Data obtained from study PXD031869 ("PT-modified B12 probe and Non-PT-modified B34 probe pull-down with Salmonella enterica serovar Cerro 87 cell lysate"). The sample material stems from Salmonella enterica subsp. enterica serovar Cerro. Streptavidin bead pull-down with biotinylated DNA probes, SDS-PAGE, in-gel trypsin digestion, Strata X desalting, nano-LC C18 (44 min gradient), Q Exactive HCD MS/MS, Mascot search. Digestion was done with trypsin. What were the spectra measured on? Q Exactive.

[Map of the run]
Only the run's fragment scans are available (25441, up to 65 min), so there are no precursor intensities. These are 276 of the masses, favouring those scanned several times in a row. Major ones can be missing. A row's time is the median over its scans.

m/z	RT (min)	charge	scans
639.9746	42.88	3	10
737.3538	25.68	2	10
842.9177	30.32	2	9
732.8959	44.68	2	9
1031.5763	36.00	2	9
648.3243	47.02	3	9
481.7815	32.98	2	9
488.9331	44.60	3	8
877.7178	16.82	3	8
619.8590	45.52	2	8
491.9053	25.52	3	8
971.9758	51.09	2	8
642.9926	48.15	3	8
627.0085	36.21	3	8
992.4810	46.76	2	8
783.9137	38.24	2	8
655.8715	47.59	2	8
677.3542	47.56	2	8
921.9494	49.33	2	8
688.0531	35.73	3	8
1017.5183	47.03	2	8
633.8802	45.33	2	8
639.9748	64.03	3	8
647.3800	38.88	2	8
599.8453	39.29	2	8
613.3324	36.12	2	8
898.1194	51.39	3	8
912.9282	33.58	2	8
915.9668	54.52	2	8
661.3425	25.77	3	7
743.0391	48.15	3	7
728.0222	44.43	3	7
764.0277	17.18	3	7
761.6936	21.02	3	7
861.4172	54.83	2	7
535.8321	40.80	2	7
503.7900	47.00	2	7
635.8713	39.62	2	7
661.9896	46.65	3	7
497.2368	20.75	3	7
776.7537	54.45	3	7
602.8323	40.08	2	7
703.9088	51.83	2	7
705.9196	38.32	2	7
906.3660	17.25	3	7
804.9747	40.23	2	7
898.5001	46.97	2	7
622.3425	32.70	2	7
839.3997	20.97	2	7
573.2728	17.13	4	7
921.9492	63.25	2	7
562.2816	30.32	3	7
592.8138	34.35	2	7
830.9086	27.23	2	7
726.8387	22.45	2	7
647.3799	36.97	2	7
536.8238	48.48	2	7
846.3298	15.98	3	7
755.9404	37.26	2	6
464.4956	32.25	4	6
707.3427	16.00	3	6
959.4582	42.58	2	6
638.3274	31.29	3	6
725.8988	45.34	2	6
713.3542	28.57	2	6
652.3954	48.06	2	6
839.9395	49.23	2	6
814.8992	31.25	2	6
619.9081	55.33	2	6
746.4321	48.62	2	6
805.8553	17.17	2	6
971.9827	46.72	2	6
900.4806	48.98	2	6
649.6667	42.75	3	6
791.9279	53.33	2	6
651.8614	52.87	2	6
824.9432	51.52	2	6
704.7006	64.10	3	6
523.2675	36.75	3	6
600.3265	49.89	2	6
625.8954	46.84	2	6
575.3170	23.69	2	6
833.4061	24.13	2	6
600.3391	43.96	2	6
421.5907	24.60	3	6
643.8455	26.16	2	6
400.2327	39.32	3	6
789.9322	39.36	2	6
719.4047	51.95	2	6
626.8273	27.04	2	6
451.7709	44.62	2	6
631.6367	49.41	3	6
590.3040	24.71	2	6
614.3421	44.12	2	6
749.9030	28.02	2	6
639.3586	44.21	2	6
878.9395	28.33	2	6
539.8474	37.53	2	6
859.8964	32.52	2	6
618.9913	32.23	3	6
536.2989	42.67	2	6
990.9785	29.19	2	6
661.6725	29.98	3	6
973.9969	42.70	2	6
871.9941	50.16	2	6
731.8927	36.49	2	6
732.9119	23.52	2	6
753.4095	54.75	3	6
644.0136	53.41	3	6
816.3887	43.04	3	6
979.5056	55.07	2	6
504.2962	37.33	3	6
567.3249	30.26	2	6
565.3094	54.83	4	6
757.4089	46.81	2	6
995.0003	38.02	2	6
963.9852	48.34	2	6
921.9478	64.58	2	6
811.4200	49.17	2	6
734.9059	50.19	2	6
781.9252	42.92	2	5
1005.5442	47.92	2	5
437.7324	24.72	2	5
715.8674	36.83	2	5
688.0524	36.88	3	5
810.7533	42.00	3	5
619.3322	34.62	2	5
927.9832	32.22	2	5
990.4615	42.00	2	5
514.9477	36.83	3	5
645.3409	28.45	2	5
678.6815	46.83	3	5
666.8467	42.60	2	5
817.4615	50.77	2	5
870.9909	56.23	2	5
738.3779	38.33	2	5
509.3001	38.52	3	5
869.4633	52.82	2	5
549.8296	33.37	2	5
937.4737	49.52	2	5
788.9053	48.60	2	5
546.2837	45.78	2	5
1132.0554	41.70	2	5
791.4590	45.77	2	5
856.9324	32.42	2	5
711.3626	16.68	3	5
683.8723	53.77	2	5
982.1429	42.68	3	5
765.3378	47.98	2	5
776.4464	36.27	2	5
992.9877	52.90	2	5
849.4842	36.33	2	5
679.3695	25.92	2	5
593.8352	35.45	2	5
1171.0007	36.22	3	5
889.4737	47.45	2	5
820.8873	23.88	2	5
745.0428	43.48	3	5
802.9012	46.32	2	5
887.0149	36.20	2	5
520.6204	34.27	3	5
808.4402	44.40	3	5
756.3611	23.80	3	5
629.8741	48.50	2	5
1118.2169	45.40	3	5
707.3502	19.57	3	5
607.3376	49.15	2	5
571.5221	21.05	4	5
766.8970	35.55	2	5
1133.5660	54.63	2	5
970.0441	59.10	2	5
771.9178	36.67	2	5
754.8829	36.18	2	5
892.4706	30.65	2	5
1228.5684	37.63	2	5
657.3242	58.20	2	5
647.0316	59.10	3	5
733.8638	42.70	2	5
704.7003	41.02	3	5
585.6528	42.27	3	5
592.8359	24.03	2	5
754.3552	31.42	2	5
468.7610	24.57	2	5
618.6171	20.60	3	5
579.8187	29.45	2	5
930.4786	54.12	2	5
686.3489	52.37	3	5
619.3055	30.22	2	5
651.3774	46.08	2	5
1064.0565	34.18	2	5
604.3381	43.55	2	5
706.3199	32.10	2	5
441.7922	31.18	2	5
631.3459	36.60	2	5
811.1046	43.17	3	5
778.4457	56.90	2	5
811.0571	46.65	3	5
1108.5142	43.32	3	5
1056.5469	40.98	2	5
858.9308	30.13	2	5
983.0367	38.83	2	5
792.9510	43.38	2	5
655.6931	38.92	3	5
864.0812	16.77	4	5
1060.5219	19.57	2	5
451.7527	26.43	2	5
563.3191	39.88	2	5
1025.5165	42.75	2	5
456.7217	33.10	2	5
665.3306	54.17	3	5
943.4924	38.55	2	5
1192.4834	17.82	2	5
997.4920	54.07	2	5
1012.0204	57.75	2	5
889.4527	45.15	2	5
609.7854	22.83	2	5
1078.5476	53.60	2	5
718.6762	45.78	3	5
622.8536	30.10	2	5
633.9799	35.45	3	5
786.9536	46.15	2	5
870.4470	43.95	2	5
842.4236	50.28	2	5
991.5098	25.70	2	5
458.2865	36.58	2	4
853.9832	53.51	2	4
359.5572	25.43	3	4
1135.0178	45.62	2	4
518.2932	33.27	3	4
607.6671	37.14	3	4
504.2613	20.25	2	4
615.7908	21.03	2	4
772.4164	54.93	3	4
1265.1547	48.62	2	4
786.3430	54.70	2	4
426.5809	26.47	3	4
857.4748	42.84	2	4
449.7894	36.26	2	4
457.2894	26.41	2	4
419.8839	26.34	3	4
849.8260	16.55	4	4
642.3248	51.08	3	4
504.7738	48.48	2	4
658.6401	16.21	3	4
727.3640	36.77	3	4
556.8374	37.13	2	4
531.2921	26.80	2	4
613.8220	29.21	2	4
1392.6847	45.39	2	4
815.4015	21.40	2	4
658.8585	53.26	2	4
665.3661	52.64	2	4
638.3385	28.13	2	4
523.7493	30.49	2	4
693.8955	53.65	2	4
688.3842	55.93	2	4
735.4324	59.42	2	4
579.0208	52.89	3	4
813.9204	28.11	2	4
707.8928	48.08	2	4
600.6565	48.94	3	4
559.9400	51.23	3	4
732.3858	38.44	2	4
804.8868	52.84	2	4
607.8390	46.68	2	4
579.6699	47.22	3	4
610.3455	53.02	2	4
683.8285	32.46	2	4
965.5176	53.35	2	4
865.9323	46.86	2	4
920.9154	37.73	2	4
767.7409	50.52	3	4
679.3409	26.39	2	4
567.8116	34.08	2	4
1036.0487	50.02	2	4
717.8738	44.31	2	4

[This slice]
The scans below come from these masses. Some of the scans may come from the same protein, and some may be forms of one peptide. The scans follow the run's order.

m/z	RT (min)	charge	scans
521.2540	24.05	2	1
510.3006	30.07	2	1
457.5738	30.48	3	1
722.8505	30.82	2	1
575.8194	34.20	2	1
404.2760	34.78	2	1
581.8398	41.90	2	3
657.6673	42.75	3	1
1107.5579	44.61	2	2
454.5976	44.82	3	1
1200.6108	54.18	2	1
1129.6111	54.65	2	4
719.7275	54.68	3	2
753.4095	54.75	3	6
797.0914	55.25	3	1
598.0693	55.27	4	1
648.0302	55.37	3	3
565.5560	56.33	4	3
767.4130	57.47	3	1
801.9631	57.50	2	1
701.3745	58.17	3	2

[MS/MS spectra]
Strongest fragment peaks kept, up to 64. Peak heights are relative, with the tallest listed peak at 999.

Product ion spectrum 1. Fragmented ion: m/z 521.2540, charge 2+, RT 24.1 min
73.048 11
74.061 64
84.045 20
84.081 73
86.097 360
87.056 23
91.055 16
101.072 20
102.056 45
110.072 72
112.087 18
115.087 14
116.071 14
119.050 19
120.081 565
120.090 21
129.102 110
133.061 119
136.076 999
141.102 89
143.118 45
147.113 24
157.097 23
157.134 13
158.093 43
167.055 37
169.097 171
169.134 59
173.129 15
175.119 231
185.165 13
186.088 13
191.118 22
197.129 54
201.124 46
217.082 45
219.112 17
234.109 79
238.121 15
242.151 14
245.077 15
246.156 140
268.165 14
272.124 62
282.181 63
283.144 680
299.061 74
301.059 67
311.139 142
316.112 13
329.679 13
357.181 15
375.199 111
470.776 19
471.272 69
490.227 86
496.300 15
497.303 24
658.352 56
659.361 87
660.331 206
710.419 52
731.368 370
Peak annotations: 175.119 is y1, 246.156 is y2, 375.199 is y3, 490.227 is y4, 660.331 is y6, 731.368 is y7, 311.139 is b2, 158.093 is y1-NH3, 357.181 is y7-H2O++, 283.144 is a2, 191.118 is int(FA-CO), 217.082 is int(DE-CO), 219.112 is int(FA), 242.151 is int(AGI), 245.077 is int(DE), 316.112 is int(DEA), 84.045 is imm E-H2O, 86.097 is imm L/I, 102.056 is imm E, 112.087 is imm R-NH3, 120.081 is imm F, 136.076 is imm Y
Assignment: YFAGIDEAR - high

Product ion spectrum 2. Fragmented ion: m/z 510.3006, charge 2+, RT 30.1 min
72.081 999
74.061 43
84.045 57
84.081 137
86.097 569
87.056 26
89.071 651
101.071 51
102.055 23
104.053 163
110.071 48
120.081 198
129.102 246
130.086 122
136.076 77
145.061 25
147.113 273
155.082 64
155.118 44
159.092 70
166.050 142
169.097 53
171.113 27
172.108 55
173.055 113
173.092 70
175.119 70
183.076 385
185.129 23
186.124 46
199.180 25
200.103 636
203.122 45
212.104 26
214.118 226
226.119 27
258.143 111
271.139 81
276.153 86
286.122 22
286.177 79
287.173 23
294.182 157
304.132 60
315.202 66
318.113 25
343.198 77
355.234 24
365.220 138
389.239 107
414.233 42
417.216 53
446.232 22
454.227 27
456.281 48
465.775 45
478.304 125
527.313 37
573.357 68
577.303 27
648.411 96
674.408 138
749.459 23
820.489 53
Peak annotations: 147.113 is y1, 294.182 is y2, 365.220 is y3, 478.304 is y4, 648.411 is y6, 749.459 is y7, 820.489 is y8, 200.103 is b2, 271.139 is b3, 129.102 is y1-H2O, 130.086 is y1-NH3, 465.775 is y9-H2O++, 183.076 is b2-NH3, 172.108 is a2, 343.198 is int(ATGI), 355.234 is int(GILA), 74.061 is imm T, 84.045 is imm Q-NH3, 84.081 is imm K-NH3, 86.097 is imm L/I, 101.071 is imm Q, 120.081 is imm F
Assignment: AQATGILAFK - fairly high

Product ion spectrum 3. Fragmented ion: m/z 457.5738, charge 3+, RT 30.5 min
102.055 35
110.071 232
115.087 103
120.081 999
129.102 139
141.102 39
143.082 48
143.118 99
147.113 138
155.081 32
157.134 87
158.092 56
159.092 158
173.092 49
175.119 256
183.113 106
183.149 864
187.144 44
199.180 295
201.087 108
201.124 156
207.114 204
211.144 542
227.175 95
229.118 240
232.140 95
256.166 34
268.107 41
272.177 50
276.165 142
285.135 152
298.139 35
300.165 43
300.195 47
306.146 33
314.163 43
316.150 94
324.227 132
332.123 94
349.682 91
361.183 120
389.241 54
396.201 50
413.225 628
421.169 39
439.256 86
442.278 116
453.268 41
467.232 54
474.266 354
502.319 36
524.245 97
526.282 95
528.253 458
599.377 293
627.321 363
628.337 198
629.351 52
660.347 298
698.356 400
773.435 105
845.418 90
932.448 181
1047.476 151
Peak annotations: 175.119 is y1, 276.165 is y2, 413.225 is y3, 207.114 is y3++, 528.253 is y4, 627.321 is y5, 314.163 is y5++, 698.356 is y6, 349.682 is y6++, 845.418 is y7, 932.448 is y8, 1047.476 is y9, 524.245 is y9++, 211.144 is b2, 324.227 is b3, 439.256 is b4, 526.282 is b5, 158.092 is y1-NH3, 396.201 is y3-NH3, 628.337 is y11-H2O++, 183.149 is a2, 199.180 is int(LL-CO), 201.124 is int(LD-CO), 227.175 is int(LL), 229.118 is int(LD), 298.139 is int(LDS-H2O), 306.146 is int(SFA), 316.150 is int(LDS), 421.169 is int(DSFA), 110.071 is imm H, 120.081 is imm F
Assignment: PLLDSFAVDHTR - high

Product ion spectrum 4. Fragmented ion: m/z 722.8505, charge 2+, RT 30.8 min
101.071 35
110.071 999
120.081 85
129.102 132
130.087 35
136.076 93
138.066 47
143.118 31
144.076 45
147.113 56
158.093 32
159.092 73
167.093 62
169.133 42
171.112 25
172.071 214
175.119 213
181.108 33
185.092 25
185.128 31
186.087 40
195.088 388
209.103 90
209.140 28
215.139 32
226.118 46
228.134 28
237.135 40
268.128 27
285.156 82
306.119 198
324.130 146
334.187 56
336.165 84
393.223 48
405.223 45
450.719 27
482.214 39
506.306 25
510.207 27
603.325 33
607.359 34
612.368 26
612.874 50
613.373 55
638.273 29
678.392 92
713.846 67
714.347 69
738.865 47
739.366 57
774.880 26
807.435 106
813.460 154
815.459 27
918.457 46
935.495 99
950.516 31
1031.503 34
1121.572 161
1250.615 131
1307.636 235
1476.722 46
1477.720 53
Peak annotations: 175.119 is y1, 393.223 is y3, 506.306 is y4, 607.359 is y5, 678.392 is y6, 807.435 is y7, 935.495 is y8, 1121.572 is y9, 1250.615 is y10, 1307.636 is y11, 195.088 is b2, 324.130 is b3, 510.207 is b4, 638.273 is b5, 158.093 is y1-NH3, 306.119 is b3-H2O, 167.093 is a2, 482.214 is a4, 713.846 is precursor-H2O++, 185.128 is int(LA), 215.139 is int(TL), 101.071 is imm Q, 110.071 is imm H, 120.081 is imm F, 159.092 is imm W, 714.347 is precursor-H2O++ isotope
Assignment: HGEWQEATLAFR - high
Likely also present: NGIPVHAPEDANHPLWIER, 3+, precursor 722.37. Ions: 172.071 is b2, 285.156 is b3, 603.325 is y4, 813.460 is y6, 950.516 is y7, 1476.722 is y12

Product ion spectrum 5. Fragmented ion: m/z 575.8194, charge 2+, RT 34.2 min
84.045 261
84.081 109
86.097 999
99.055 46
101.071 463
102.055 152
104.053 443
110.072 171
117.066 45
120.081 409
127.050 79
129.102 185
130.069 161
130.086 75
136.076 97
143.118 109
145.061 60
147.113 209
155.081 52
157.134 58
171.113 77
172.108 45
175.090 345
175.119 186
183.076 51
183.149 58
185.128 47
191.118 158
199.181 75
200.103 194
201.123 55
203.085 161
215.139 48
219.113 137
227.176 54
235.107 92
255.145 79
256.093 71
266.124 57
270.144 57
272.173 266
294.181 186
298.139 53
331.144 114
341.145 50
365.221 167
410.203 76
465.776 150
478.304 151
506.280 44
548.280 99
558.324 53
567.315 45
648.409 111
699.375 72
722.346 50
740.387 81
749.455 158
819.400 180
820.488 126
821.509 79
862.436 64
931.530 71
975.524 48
Against scan 2, the neutral mass is about 131.04 Da heavier. Shared peaks include scan 2's y1, y2, y3, y4, y6, y7 and y8. Moved by the same mass: that scan's b2 to 331.144 (b3 here).
Peak annotations: 147.113 is y1, 294.181 is y2, 365.221 is y3, 478.304 is y4, 648.409 is y6, 749.455 is y7, 820.488 is y8, 203.085 is b2, 331.144 is b3, 129.102 is y1-H2O, 130.086 is y1-NH3, 931.530 is y9-NH3, 465.776 is y9-H2O++, 175.090 is a2, 143.118 is int(GI-CO), 157.134 is int(LA-CO), 171.113 is int(GI), 172.108 is int(AQ-CO), 185.128 is int(LA), 191.118 is int(AF-CO), 199.181 is int(IL-CO), 200.103 is int(AQ), 219.113 is int(AF), 227.176 is int(IL), 84.045 is imm Q-NH3, 84.081 is imm K-NH3, 86.097 is imm L/I, 101.071 is imm Q, 104.053 is imm M, 120.081 is imm F
Assignment: MAQATGILAFK - high

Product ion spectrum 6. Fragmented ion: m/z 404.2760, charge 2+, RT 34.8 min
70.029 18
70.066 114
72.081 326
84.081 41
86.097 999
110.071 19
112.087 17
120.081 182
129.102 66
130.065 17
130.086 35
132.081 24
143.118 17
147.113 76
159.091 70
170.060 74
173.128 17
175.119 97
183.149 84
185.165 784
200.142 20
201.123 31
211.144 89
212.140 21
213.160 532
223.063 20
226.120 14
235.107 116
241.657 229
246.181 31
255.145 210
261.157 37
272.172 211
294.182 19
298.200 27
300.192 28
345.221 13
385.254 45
Peak annotations: 175.119 is y1, 272.172 is y2, 385.254 is y3, 241.657 is y4++, 298.200 is y5++, 213.160 is b2, 255.145 is y2-NH3, 185.165 is a2, 183.149 is int(LP-CO), 211.144 is int(LP), 70.066 is imm P, 72.081 is imm V, 86.097 is imm L/I, 112.087 is imm R-NH3
Assignment: LVLPIPR - fairly high

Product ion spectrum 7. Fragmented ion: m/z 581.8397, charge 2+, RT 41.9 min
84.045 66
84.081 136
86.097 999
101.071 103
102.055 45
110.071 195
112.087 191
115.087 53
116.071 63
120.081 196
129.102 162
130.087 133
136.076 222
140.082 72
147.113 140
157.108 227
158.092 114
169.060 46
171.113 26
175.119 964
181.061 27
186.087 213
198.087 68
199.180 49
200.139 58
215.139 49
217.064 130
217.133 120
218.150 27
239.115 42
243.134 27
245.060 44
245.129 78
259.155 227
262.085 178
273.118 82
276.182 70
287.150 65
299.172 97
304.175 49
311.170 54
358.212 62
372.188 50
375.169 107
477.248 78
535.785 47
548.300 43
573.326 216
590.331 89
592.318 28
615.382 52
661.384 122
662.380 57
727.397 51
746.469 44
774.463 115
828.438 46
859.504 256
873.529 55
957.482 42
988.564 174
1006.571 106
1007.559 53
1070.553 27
Peak annotations: 175.119 is y1, 615.382 is y5, 859.504 is y7, 1006.571 is y8, 304.175 is b2, 548.300 is b4, 661.384 is b5, 774.463 is b6, 873.529 is b7, 988.564 is b8, 157.108 is y1-H2O, 158.092 is y1-NH3, 273.118 is y2-NH3, 372.188 is y3-NH3, 287.150 is b2-NH3, 276.182 is a2, 746.469 is a6, 573.326 is precursor-NH3++, 217.133 is int(FP-CO), 245.129 is int(FP), 358.212 is int(PFL), 86.097 is imm L/I, 112.087 is imm R-NH3, 120.081 is imm F
Assignment: RFPFLLVDR - high

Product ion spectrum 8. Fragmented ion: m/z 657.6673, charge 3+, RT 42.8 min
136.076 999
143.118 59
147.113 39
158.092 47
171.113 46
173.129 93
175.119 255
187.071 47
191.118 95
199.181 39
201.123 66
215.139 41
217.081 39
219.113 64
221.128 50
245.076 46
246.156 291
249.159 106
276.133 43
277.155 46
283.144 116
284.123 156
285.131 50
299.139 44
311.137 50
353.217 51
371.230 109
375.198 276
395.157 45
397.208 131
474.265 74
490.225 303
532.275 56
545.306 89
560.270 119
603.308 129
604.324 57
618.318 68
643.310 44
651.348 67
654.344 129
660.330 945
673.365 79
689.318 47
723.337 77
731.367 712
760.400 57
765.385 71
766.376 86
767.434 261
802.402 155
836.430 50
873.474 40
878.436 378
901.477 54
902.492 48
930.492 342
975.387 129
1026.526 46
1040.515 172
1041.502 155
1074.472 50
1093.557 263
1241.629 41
Against scan 1, this peptide measures about 929.49 Da heavier. Recurring here: scan 1's y1, y2, y3, y4, y6 and y7.
Peak annotations: 175.119 is y1, 246.156 is y2, 375.198 is y3, 490.225 is y4, 603.308 is y5, 660.330 is y6, 731.367 is y7, 878.436 is y8, 1041.502 is y9, 371.230 is b3, 654.344 is b6, 767.434 is b7, 930.492 is b8, 1093.557 is b9, 158.092 is y1-NH3, 643.310 is y6-NH3, 353.217 is b3-H2O, 902.492 is a8, 143.118 is int(GI-CO), 171.113 is int(GI), 187.071 is int(GE), 191.118 is int(FA-CO), 217.081 is int(DE-CO), 219.113 is int(FA), 245.076 is int(DE), 249.159 is int(LY-CO), 276.133 is int(FAG), 277.155 is int(LY), 283.144 is int(YF-CO), 284.123 is int(EPG), 311.137 is int(YF), 397.208 is int(LEPG), 560.270 is int(PGELY), 723.337 is int(PGELYY), 136.076 is imm Y
Assignment: KLEPGELYYFAGIDEAR - high

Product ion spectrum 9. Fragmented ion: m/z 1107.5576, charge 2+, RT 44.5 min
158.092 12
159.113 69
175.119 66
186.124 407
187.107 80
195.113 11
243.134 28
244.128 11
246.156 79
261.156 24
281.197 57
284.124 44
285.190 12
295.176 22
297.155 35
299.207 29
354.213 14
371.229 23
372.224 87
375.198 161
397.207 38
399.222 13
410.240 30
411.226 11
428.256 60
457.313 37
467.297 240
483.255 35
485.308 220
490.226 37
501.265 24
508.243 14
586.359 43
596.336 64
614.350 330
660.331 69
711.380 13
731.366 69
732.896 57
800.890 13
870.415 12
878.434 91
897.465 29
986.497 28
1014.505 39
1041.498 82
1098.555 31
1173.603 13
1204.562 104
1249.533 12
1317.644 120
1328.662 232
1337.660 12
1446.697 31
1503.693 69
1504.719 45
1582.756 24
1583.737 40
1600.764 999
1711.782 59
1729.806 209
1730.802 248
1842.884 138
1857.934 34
Compared with scan 8, this peptide measures about 243.12 Da heavier. Shared peaks include that scan's y1, y2, y3, y4, y6, y7, y8 and y9. Shifted by that mass: scan 8's b3 to 614.350 (b6 here), b6 to 897.465 (b9 here), b8 to 1173.603 (b11 here).
Peak annotations: 175.119 is y1, 246.156 is y2, 375.198 is y3, 490.226 is y4, 660.331 is y6, 731.366 is y7, 878.434 is y8, 1041.498 is y9, 1204.562 is y10, 1317.644 is y11, 1446.697 is y12, 1503.693 is y13, 1600.764 is y14, 800.890 is y14++, 1729.806 is y15, 1842.884 is y16, 1014.505 is y18++, 187.107 is b2, 244.128 is b3, 372.224 is b4, 485.308 is b5, 614.350 is b6, 897.465 is b9, 1173.603 is b11, 158.092 is y1-NH3, 1582.756 is y14-H2O, 1583.737 is y14-NH3, 1711.782 is y15-H2O, 354.213 is b4-H2O, 467.297 is b5-H2O, 596.336 is b6-H2O, 159.113 is a2, 457.313 is a5, 586.359 is a6, 1098.555 is precursor-H2O++, 186.124 is int(GK), 243.134 is int(LE), 284.124 is int(EPG), 285.190 is int(VGK), 299.207 is int(GKL), 371.229 is int(KLE), 397.207 is int(LEPG), 1730.802 is y15 isotope
Assignment: SVGKLEPGELYYFAGIDEAR - high

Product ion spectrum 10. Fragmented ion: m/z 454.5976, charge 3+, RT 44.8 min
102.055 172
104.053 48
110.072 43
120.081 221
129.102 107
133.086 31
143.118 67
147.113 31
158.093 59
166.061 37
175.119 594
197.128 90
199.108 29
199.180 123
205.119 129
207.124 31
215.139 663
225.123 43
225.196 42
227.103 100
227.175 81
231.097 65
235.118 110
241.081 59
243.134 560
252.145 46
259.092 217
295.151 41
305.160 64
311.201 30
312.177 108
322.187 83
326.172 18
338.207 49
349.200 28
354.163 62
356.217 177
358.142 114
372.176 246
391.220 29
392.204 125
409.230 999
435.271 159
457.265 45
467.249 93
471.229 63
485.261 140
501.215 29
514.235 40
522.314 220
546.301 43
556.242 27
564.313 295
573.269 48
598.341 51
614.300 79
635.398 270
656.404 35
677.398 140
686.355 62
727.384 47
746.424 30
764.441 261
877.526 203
Peak annotations: 175.119 is y1, 312.177 is y2, 409.230 is y3, 205.119 is y3++, 522.314 is y4, 635.398 is y5, 764.441 is y6, 877.526 is y7, 243.134 is b2, 372.176 is b3, 485.261 is b4, 598.341 is b5, 727.384 is b6, 158.093 is y1-NH3, 295.151 is y2-NH3, 391.220 is y3-H2O, 392.204 is y3-NH3, 746.424 is y6-H2O, 225.123 is b2-H2O, 354.163 is b3-H2O, 467.249 is b4-H2O, 215.139 is a2, 457.265 is a4, 199.180 is int(IL-CO), 207.124 is int(PH-CO), 227.175 is int(IL), 231.097 is int(EE-CO), 235.118 is int(PH), 241.081 is int(EE-H2O), 259.092 is int(EE), 338.207 is int(EIL-H2O), 356.217 is int(EIL), 102.055 is imm E, 110.072 is imm H
Assignment: IEEILELLPHR - high

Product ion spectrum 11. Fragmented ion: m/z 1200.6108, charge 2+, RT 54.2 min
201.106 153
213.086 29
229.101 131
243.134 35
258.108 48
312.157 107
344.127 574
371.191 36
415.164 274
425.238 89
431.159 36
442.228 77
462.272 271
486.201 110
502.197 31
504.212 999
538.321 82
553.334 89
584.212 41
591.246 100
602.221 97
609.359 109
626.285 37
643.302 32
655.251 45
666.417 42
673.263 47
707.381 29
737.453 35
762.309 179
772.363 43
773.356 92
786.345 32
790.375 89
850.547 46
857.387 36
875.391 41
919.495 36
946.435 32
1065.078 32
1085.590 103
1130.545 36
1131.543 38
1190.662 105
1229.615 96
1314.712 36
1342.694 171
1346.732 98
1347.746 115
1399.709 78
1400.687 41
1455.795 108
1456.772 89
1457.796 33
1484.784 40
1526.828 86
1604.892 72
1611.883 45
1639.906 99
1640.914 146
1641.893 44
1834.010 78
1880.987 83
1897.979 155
Peak annotations: none made
Assignment: no peptide assigned
Some peaks fit a peptide that may have been co-isolated: GAELANSFKPDVIIALGGGSPMDAA, 2+, precursor 1201.11. Ions: 258.108 is b3, 371.191 is b4, 442.228 is b5, 504.212 is y5, 591.246 is y6, 643.302 is b7, 762.309 is y9, 790.375 is b8, 875.391 is y10, 946.435 is y11, 1130.545 is b11, 1229.615 is b12, 1342.694 is b13, 1526.828 is b15, 1639.906 is b16

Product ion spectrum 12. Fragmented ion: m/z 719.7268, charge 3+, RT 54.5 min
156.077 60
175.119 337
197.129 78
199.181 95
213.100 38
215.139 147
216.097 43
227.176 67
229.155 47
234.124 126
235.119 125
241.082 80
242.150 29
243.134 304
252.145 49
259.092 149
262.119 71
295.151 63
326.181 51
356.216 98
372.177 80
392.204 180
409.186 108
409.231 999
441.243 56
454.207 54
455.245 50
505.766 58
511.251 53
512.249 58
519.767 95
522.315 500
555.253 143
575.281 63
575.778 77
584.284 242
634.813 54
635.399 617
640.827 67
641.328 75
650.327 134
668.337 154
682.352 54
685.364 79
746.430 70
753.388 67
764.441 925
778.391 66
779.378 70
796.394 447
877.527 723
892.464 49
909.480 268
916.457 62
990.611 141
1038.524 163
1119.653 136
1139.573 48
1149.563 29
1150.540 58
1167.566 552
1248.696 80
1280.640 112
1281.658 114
Against scan 10, this peptide measures about 795.39 Da heavier. Shared peaks include scan 10's y1, y3, y4, y5, y6 and y7. Moved by the same mass: that scan's b2 to 1038.524 (b9 here), b3 to 1167.566 (b10 here), b4 to 1280.640 (b11 here).
Peak annotations: 175.119 is y1, 409.231 is y3, 522.315 is y4, 635.399 is y5, 764.441 is y6, 877.527 is y7, 990.611 is y8, 1119.653 is y9, 1248.696 is y10, 216.097 is b2, 454.207 is b4, 555.253 is b5, 668.337 is b6, 796.394 is b7, 909.480 is b8, 455.245 is b8++, 1038.524 is b9, 519.767 is b9++, 1167.566 is b10, 584.284 is b10++, 1280.640 is b11, 640.827 is b11++, 295.151 is y2-NH3, 392.204 is y3-NH3, 746.430 is y6-H2O, 650.327 is b6-H2O, 778.391 is b7-H2O, 511.251 is b9-NH3++, 1149.563 is b10-H2O, 1150.540 is b10-NH3, 575.281 is b10-H2O++, 575.778 is b10-NH3++, 1139.573 is a10, 197.129 is int(TL-H2O), 199.181 is int(IL-CO), 215.139 is int(TL), 227.176 is int(IL), 235.119 is int(PH), 241.082 is int(EE-H2O), 242.150 is int(LQ), 243.134 is int(IE), 259.092 is int(EE), 356.216 is int(EIL), 372.177 is int(IEE), 641.328 is b11++ isotope
Assignment: TNTHTLQIEEILELLPHR - high

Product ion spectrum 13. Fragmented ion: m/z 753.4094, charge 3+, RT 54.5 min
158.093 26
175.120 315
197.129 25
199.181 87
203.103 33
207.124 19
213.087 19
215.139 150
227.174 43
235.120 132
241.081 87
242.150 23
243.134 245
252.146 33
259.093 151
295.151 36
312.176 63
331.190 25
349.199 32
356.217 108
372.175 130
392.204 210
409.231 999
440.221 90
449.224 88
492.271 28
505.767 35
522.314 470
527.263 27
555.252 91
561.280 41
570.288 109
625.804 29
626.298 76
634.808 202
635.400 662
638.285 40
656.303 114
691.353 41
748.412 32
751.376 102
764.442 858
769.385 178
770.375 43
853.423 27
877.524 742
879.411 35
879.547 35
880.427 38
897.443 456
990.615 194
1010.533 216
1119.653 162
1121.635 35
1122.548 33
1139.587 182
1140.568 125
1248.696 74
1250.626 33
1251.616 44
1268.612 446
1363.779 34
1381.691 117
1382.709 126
Compared with scan 12, this peptide measures about 101.05 Da heavier. Shared peaks include that scan's y3, y4, y5, y6, y7, y8, y9 and y10. Shifted by that mass: scan 12's b4 to 555.252 (b5 here), b5 to 656.303 (b6 here), b6 to 769.385 (b7 here), b7 to 897.443 (b8 here), b8 to 1010.533 (b9 here).
Peak annotations: 175.120 is y1, 312.176 is y2, 409.231 is y3, 522.314 is y4, 635.400 is y5, 764.442 is y6, 877.524 is y7, 990.615 is y8, 1119.653 is y9, 1248.696 is y10, 203.103 is b2, 555.252 is b5, 656.303 is b6, 769.385 is b7, 897.443 is b8, 449.224 is b8++, 1010.533 is b9, 505.767 is b9++, 570.288 is b10++, 1268.612 is b11, 634.808 is b11++, 1381.691 is b12, 691.353 is b12++, 158.093 is y1-NH3, 295.151 is y2-NH3, 392.204 is y3-NH3, 638.285 is b6-H2O, 751.376 is b7-H2O, 880.427 is b8-NH3, 440.221 is b8-H2O++, 1122.548 is b10-NH3, 561.280 is b10-H2O++, 625.804 is b11-H2O++, 626.298 is b11-NH3++, 197.129 is int(TL-H2O), 199.181 is int(IL-CO), 207.124 is int(PH-CO), 215.139 is int(TL), 227.174 is int(IL), 235.120 is int(PH), 241.081 is int(EE-H2O), 242.150 is int(LQ), 243.134 is int(IE), 259.093 is int(EE), 356.217 is int(EIL), 372.175 is int(IEE)
Assignment: TTNTHTLQIEEILELLPHR - high

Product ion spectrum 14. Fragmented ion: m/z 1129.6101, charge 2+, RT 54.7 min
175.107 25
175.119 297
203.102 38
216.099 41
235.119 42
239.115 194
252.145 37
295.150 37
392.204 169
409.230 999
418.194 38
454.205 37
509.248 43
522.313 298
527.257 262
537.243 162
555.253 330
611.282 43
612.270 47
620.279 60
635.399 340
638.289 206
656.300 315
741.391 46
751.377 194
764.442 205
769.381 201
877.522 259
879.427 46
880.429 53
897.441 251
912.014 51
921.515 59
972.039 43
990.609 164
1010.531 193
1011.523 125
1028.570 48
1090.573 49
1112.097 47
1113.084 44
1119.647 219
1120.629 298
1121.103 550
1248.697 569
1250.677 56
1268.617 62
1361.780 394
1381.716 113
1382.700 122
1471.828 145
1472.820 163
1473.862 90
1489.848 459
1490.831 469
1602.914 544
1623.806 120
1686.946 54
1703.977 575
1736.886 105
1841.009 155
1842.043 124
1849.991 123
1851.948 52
The same neutral mass as scan 13, at another charge and at about the same time. The peaks in common include scan 13's y3, y4, y5, y6, y7, y8, y9 and y10.
Peak annotations: 175.119 is y1, 409.230 is y3, 522.313 is y4, 635.399 is y5, 764.442 is y6, 877.522 is y7, 990.609 is y8, 1119.647 is y9, 1248.697 is y10, 1361.780 is y11, 1489.848 is y12, 1602.914 is y13, 1703.977 is y14, 1841.009 is y15, 1028.570 is y17++, 203.102 is b2, 418.194 is b4, 555.253 is b5, 656.300 is b6, 769.381 is b7, 897.441 is b8, 1010.531 is b9, 1268.617 is b11, 1381.716 is b12, 1623.806 is b14, 1736.886 is b15, 1849.991 is b16, 295.150 is y2-NH3, 392.204 is y3-NH3, 1471.828 is y12-H2O, 1472.820 is y12-NH3, 1686.946 is y14-NH3, 912.014 is y15-H2O++, 537.243 is b5-H2O, 638.289 is b6-H2O, 751.377 is b7-H2O, 879.427 is b8-H2O, 880.429 is b8-NH3, 175.107 is a2, 527.257 is a5, 741.391 is a7, 1121.103 is precursor-NH3++, 216.099 is int(TN), 235.119 is int(PH), 239.115 is int(TH), 454.205 is int(TNTH)
Assignment: TTNTHTLQIEEILELLPHR - high

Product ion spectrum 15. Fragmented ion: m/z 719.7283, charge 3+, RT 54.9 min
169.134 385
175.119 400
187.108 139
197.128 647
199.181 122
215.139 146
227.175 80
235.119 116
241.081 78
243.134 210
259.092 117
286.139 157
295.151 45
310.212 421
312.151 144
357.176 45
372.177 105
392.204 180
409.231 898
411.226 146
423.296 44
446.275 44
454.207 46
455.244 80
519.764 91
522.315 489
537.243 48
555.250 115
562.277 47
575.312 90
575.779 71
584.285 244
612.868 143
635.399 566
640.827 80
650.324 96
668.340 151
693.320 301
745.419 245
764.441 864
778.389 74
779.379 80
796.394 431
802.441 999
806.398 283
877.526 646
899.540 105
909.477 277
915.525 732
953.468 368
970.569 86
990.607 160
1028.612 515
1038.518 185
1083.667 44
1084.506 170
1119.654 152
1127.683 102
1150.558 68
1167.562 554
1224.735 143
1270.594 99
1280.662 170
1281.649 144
The same precursor as scan 12 and at about the same time. The peaks in common include scan 12's y1, y3, y4, y5, y6, y7, y8 and y9.
Peak annotations: 175.119 is y1, 409.231 is y3, 522.315 is y4, 635.399 is y5, 764.441 is y6, 877.526 is y7, 990.607 is y8, 1119.654 is y9, 745.419 is y12++, 454.207 is b4, 555.250 is b5, 668.340 is b6, 796.394 is b7, 909.477 is b8, 455.244 is b8++, 1038.518 is b9, 519.764 is b9++, 1167.562 is b10, 584.285 is b10++, 640.827 is b11++, 295.151 is y2-NH3, 392.204 is y3-NH3, 537.243 is b5-H2O, 650.324 is b6-H2O, 778.389 is b7-H2O, 575.779 is b10-NH3++, 197.128 is int(TL-H2O), 199.181 is int(IL-CO), 215.139 is int(TL), 227.175 is int(IL), 235.119 is int(PH), 241.081 is int(EE-H2O), 243.134 is int(IE), 259.092 is int(EE), 372.177 is int(IEE)
Assignment: TNTHTLQIEEILELLPHR - high

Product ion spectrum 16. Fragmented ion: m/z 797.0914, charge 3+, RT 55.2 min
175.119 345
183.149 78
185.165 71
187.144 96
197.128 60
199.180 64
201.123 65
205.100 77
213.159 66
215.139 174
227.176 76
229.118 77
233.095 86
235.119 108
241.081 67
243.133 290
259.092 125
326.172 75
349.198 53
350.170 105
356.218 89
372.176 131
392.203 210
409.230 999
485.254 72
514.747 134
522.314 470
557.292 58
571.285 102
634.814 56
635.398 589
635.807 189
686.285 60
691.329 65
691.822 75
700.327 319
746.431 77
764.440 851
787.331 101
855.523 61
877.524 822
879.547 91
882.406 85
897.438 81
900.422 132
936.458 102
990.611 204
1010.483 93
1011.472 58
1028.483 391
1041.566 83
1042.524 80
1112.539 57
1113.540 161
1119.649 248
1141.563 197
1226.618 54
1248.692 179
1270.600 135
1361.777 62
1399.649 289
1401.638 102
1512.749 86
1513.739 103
Compared with scan 13, the neutral mass is about 131.05 Da heavier. Recurring here: that scan's y3, y4, y5, y6, y7, y8, y9 and y10. Shifted by that mass, divided by the ion's charge: scan 13's b5 to 686.285 (b6 here), b7 to 900.422 (b8 here), b8 to 1028.483 (b9 here), b8++ to 514.747 (b9++ here), b9 to 1141.563 (b10 here).
Peak annotations: 175.119 is y1, 409.230 is y3, 522.314 is y4, 635.398 is y5, 764.440 is y6, 877.524 is y7, 990.611 is y8, 1119.649 is y9, 1248.692 is y10, 1361.777 is y11, 233.095 is b2, 686.285 is b6, 900.422 is b8, 1028.483 is b9, 514.747 is b9++, 1141.563 is b10, 571.285 is b10++, 1270.600 is b11, 635.807 is b11++, 1399.649 is b12, 700.327 is b12++, 392.203 is y3-NH3, 746.431 is y6-H2O, 882.406 is b8-H2O, 691.329 is b12-H2O++, 691.822 is b12-NH3++, 205.100 is a2, 187.144 is int(TL-CO), 197.128 is int(TL-H2O), 199.180 is int(IL-CO), 215.139 is int(TL), 227.176 is int(IL), 235.119 is int(PH), 241.081 is int(EE-H2O), 243.133 is int(IE), 259.092 is int(EE), 356.218 is int(EIL), 372.176 is int(IEE)
Assignment: MTTNTHTLQIEEILELLPHR - high

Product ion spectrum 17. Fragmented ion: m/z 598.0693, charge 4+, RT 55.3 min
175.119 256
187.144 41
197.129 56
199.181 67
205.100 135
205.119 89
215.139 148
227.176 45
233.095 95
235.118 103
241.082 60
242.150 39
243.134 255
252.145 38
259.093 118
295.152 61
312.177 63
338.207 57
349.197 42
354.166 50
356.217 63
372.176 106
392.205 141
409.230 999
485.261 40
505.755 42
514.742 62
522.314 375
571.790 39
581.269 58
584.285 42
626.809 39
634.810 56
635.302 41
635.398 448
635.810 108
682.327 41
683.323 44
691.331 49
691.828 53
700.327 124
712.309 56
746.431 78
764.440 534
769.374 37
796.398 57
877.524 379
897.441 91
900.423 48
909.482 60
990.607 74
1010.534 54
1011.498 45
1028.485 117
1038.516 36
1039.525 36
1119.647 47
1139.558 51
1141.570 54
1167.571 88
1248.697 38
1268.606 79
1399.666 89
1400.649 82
The same neutral mass as scan 16, at another charge and at about the same time. Recurring here: scan 16's y3, y4, y5, y6, y7, y8, y9 and y10.
Peak annotations: 175.119 is y1, 312.177 is y2, 409.230 is y3, 205.119 is y3++, 522.314 is y4, 635.398 is y5, 764.440 is y6, 877.524 is y7, 990.607 is y8, 1119.647 is y9, 1248.697 is y10, 233.095 is b2, 900.423 is b8, 1028.485 is b9, 514.742 is b9++, 1141.570 is b10, 635.810 is b11++, 1399.666 is b12, 700.327 is b12++, 295.152 is y2-NH3, 392.205 is y3-NH3, 746.431 is y6-H2O, 626.809 is b11-H2O++, 691.331 is b12-H2O++, 205.100 is a2, 187.144 is int(TL-CO), 197.129 is int(TL-H2O), 199.181 is int(IL-CO), 215.139 is int(TL), 227.176 is int(IL), 235.118 is int(PH), 241.082 is int(EE-H2O), 242.150 is int(LQ), 243.134 is int(IE), 259.093 is int(EE), 338.207 is int(EIL-H2O), 354.166 is int(IEE-H2O), 356.217 is int(EIL), 372.176 is int(IEE), 485.261 is int(IEEI), 691.828 is b12-H2O++ isotope
Assignment: MTTNTHTLQIEEILELLPHR - high

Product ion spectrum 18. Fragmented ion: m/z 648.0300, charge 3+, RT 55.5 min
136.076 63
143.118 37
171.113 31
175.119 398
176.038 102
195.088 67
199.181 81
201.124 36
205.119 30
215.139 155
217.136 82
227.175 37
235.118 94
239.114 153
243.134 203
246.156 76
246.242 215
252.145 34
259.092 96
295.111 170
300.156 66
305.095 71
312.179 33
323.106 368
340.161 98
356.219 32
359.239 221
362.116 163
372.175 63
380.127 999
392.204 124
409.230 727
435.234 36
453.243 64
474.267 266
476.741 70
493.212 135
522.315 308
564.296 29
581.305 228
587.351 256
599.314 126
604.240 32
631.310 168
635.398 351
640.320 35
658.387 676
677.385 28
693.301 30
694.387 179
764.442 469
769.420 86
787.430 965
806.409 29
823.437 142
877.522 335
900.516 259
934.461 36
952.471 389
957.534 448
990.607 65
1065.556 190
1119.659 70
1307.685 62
Compared with scan 12, the neutral mass is about 215.09 Da lighter. Recurring here: scan 12's y1, y3, y4, y5, y6, y7, y8 and y9. Shifted by that mass: that scan's b4 to 239.114 (b2 here), b5 to 340.161 (b3 here), b6 to 453.243 (b4 here), b7 to 581.305 (b5 here), b8 to 694.387 (b6 here).
Peak annotations: 175.119 is y1, 312.179 is y2, 409.230 is y3, 205.119 is y3++, 522.315 is y4, 635.398 is y5, 764.442 is y6, 877.522 is y7, 990.607 is y8, 1119.659 is y9, 239.114 is b2, 340.161 is b3, 453.243 is b4, 581.305 is b5, 694.387 is b6, 823.437 is b7, 952.471 is b8, 476.741 is b8++, 1065.556 is b9, 1307.685 is b11, 392.204 is y3-NH3, 435.234 is b4-H2O, 806.409 is b7-NH3, 934.461 is b8-H2O, 356.219 is int(EIL), 372.175 is int(IEE)
Assignment: THTLQIEEILELLPHR - high

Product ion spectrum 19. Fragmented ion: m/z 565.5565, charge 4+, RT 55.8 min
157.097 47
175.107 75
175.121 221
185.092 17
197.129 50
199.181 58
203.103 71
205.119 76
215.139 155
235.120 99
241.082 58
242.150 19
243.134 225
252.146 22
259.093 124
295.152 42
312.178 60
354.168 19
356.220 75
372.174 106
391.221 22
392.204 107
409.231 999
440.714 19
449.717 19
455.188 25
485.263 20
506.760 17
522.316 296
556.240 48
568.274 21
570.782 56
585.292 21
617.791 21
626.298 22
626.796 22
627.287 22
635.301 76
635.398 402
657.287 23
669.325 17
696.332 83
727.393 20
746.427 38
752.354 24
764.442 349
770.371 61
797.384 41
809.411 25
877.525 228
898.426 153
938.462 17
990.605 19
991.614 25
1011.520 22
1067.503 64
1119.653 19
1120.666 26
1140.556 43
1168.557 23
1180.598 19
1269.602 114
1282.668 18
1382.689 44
Against scan 13, this peptide measures about 0.99 Da heavier. The peaks in common include that scan's y2, y3, y4, y5, y6, y7, y8 and y9. Moved by the same mass, divided by the ion's charge: scan 13's b5 to 556.240, b6 to 657.287, b7 to 770.371, b8 to 898.426, b8++ to 449.717.
Peak annotations: 175.121 is y1, 312.178 is y2, 409.231 is y3, 205.119 is y3++, 522.316 is y4, 635.398 is y5, 764.442 is y6, 877.525 is y7, 990.605 is y8, 1119.653 is y9, 203.103 is b2, 556.240 is b5, 657.287 is b6, 770.371 is b7, 898.426 is b8, 449.717 is b8++, 1011.520 is b9, 1140.556 is b10, 570.782 is b10++, 1269.602 is b11, 635.301 is b11++, 1382.689 is b12, 295.152 is y2-NH3, 391.221 is y3-H2O, 392.204 is y3-NH3, 746.427 is y6-H2O, 185.092 is b2-H2O, 752.354 is b7-H2O, 440.714 is b8-H2O++, 626.298 is b11-H2O++, 626.796 is b11-NH3++, 175.107 is a2, 197.129 is int(TL-H2O), 215.139 is int(TL), 235.120 is int(PH), 241.082 is int(EE-H2O), 242.150 is int(LQ), 243.134 is int(IE), 259.093 is int(EE), 354.168 is int(IEE-H2O), 356.220 is int(EIL), 372.174 is int(IEE), 455.188 is int(TN(+0.98)TH), 485.263 is int(IEEI), 1120.666 is y9 isotope
Assignment: TTN(+0.98)THTLQIEEILELLPHR - fairly high

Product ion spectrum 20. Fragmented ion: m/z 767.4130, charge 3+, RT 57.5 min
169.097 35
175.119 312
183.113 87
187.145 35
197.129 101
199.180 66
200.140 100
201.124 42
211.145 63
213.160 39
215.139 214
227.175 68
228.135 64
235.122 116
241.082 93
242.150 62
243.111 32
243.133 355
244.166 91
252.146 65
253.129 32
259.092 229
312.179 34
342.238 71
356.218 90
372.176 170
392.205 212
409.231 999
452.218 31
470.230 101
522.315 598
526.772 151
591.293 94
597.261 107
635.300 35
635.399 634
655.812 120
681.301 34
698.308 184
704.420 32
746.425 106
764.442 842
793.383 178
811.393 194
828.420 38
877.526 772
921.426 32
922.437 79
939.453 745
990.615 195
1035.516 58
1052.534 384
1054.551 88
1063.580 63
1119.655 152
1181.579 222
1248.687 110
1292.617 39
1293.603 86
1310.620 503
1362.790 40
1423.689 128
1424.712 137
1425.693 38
Relative to scan 13, this peptide measures about 42.01 Da heavier. Recurring here: scan 13's y3, y4, y5, y6, y7, y8, y9 and y10. Shifted by that mass, divided by the ion's charge: scan 13's b5 to 597.261, b6 to 698.308, b7 to 811.393, b8 to 939.453, b8++ to 470.230.
Peak annotations: 175.119 is y1, 312.179 is y2, 409.231 is y3, 522.315 is y4, 635.399 is y5, 764.442 is y6, 877.526 is y7, 990.615 is y8, 1119.655 is y9, 1248.687 is y10, 597.261 is b5, 698.308 is b6, 811.393 is b7, 939.453 is b8, 470.230 is b8++, 1052.534 is b9, 526.772 is b9++, 1181.579 is b10, 591.293 is b10++, 1310.620 is b11, 655.812 is b11++, 1423.689 is b12, 392.205 is y3-NH3, 746.425 is y6-H2O, 793.383 is b7-H2O, 922.437 is b8-NH3, 1035.516 is b9-NH3, 1292.617 is b11-H2O, 1293.603 is b11-NH3, 1054.551 is b18-H2O++, 187.145 is int(TL-CO), 197.129 is int(TL-H2O), 199.180 is int(IL-CO), 211.145 is int(LP), 215.139 is int(TL), 227.175 is int(IL), 241.082 is int(EE-H2O), 242.150 is int(LQ), 243.133 is int(IE), 259.092 is int(EE), 356.218 is int(EIL), 372.176 is int(IEE)
Assignment: (+42.01)-TTNTHTLQIEEILELLPHR - high

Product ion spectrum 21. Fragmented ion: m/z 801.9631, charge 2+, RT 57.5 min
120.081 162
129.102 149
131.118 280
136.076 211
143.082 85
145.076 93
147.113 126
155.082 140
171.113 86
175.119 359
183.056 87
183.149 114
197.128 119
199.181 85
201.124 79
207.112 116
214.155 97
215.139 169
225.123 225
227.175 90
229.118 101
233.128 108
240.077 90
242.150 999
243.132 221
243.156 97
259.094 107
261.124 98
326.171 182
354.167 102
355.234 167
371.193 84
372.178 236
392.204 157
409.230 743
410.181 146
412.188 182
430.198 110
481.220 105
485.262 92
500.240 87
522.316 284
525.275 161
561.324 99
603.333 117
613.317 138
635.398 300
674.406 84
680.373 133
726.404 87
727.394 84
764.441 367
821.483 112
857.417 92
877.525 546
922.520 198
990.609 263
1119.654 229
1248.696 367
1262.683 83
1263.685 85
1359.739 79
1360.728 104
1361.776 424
Compared with scan 10, the neutral mass is about 241.14 Da heavier. Shared peaks include that scan's y1, y3, y4, y5, y6 and y7. Shifted by that mass: scan 10's b3 to 613.317 (b5 here), b4 to 726.404 (b6 here).
Peak annotations: 175.119 is y1, 409.230 is y3, 522.316 is y4, 635.398 is y5, 764.441 is y6, 877.525 is y7, 990.609 is y8, 1119.654 is y9, 1248.696 is y10, 1361.776 is y11, 242.150 is b2, 355.234 is b3, 613.317 is b5, 726.404 is b6, 392.204 is y3-NH3, 225.123 is b2-NH3, 821.483 is b7-H2O, 214.155 is a2, 199.181 is int(IL-CO), 215.139 is int(IE-CO), 227.175 is int(IL), 243.132 is int(IE), 259.094 is int(EE), 354.167 is int(IEE-H2O), 371.193 is int(QIE), 372.178 is int(IEE), 485.262 is int(IEEI)
Assignment: LQIEEILELLPHR - high

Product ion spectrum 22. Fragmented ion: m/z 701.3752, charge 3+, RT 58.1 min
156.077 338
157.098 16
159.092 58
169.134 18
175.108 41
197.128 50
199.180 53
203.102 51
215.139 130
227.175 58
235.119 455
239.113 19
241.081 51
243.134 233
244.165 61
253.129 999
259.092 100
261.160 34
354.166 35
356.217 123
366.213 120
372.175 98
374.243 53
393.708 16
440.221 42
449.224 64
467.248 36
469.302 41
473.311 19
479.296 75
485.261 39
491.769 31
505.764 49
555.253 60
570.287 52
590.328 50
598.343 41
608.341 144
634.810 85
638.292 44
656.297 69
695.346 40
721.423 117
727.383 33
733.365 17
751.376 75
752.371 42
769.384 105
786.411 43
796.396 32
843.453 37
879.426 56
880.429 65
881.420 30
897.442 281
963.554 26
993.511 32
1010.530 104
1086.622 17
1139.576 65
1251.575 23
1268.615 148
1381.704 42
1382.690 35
Relative to scan 14, the neutral mass is about 156.10 Da lighter. Shared peaks include scan 14's b2, b5, b6, b7, b8, b9, b11 and b12. Moved by the same mass: that scan's y3 to 253.129 (y2 here), y4 to 366.213 (y3 here), y5 to 479.296 (y4 here), y6 to 608.341 (y5 here), y7 to 721.423 (y6 here).
Peak annotations: 156.077 is y1, 253.129 is y2, 366.213 is y3, 479.296 is y4, 608.341 is y5, 721.423 is y6, 963.554 is y8, 203.102 is b2, 555.253 is b5, 656.297 is b6, 769.384 is b7, 897.442 is b8, 449.224 is b8++, 1010.530 is b9, 505.764 is b9++, 1139.576 is b10, 570.287 is b10++, 1268.615 is b11, 634.810 is b11++, 1381.704 is b12, 235.119 is y2-H2O, 590.328 is y5-H2O, 638.292 is b6-H2O, 751.376 is b7-H2O, 879.426 is b8-H2O, 440.221 is b8-H2O++, 993.511 is b9-NH3, 1251.575 is b11-NH3, 175.108 is a2, 197.128 is int(TL-H2O), 199.180 is int(IL-CO), 215.139 is int(TL), 227.175 is int(IL), 239.113 is int(TH), 241.081 is int(EE-H2O), 243.134 is int(IE), 259.092 is int(EE), 354.166 is int(IEE-H2O), 356.217 is int(EIL), 372.175 is int(IEE), 469.302 is int(ILEL), 485.261 is int(IEEI)
Assignment: TTNTHTLQIEEILELLPH - high

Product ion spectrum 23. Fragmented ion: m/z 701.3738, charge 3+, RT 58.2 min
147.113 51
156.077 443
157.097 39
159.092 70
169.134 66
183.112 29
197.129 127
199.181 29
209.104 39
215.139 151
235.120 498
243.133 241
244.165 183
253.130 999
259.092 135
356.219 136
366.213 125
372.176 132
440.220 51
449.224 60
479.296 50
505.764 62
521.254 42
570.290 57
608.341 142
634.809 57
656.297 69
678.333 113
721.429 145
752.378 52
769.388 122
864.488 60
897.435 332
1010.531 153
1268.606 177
Same precursor as scan 22 and at about the same time. Recurring here: scan 22's b11, b11++, y1, y2, y3, y4, y5 and y6.
Peak annotations: 156.077 is y1, 253.130 is y2, 366.213 is y3, 479.296 is y4, 608.341 is y5, 721.429 is y6, 656.297 is b6, 769.388 is b7, 897.435 is b8, 449.224 is b8++, 1010.531 is b9, 505.764 is b9++, 570.290 is b10++, 1268.606 is b11, 634.809 is b11++, 235.120 is y2-H2O, 440.220 is b8-H2O++, 197.129 is int(TL-H2O), 215.139 is int(TL), 243.133 is int(IE), 259.092 is int(EE), 356.219 is int(EIL), 372.176 is int(IEE)
Assignment: TTNTHTLQIEEILELLPH - high

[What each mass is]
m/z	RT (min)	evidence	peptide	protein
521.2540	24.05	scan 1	YFAGIDEAR	fabZ
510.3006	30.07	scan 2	AQATGILAFK	fabZ
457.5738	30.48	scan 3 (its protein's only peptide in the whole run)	PLLDSFAVDHTR	luxS (rests on one peptide)
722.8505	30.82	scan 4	HGEWQEATLAFR	hemY
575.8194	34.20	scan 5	MAQATGILAFK	fabZ
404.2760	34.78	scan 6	LVLPIPR	hemY
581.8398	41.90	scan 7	RFPFLLVDR	fabZ
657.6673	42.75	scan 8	KLEPGELYYFAGIDEAR	fabZ
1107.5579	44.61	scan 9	SVGKLEPGELYYFAGIDEAR	fabZ
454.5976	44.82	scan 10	IEEILELLPHR	fabZ
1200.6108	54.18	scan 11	no label	-
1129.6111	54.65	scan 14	TTNTHTLQIEEILELLPHR	fabZ
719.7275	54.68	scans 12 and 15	TNTHTLQIEEILELLPHR	fabZ
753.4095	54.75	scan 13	TTNTHTLQIEEILELLPHR	fabZ
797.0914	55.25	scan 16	MTTNTHTLQIEEILELLPHR	fabZ
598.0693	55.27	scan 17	MTTNTHTLQIEEILELLPHR	fabZ
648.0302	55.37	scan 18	THTLQIEEILELLPHR	fabZ
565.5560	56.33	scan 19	TTN(+0.98)THTLQIEEILELLPHR	fabZ
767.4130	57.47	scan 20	(+42.01)-TTNTHTLQIEEILELLPHR	fabZ
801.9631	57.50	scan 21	LQIEEILELLPHR	fabZ
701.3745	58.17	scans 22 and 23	TTNTHTLQIEEILELLPH	fabZ

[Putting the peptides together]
- Scans 1, 2, 5, 7, 8, 9, 10, 12, 13, 14, 15, 16, 17, 18, 19, 20, 21, 22 and 23: 13 peptides of 3-hydroxyacyl-[acyl-carrier-protein] dehydratase FabZ (fabZ, P0A1H9). These scans cover residues 1-28 and 70-100 of its 151 residues.
- Scans 4 and 6: 2 peptides of Protoheme IX biogenesis protein HemY (hemY, A0A3V7DH38). These scans cover residues 299-305 and 342-353 of its 399 residues.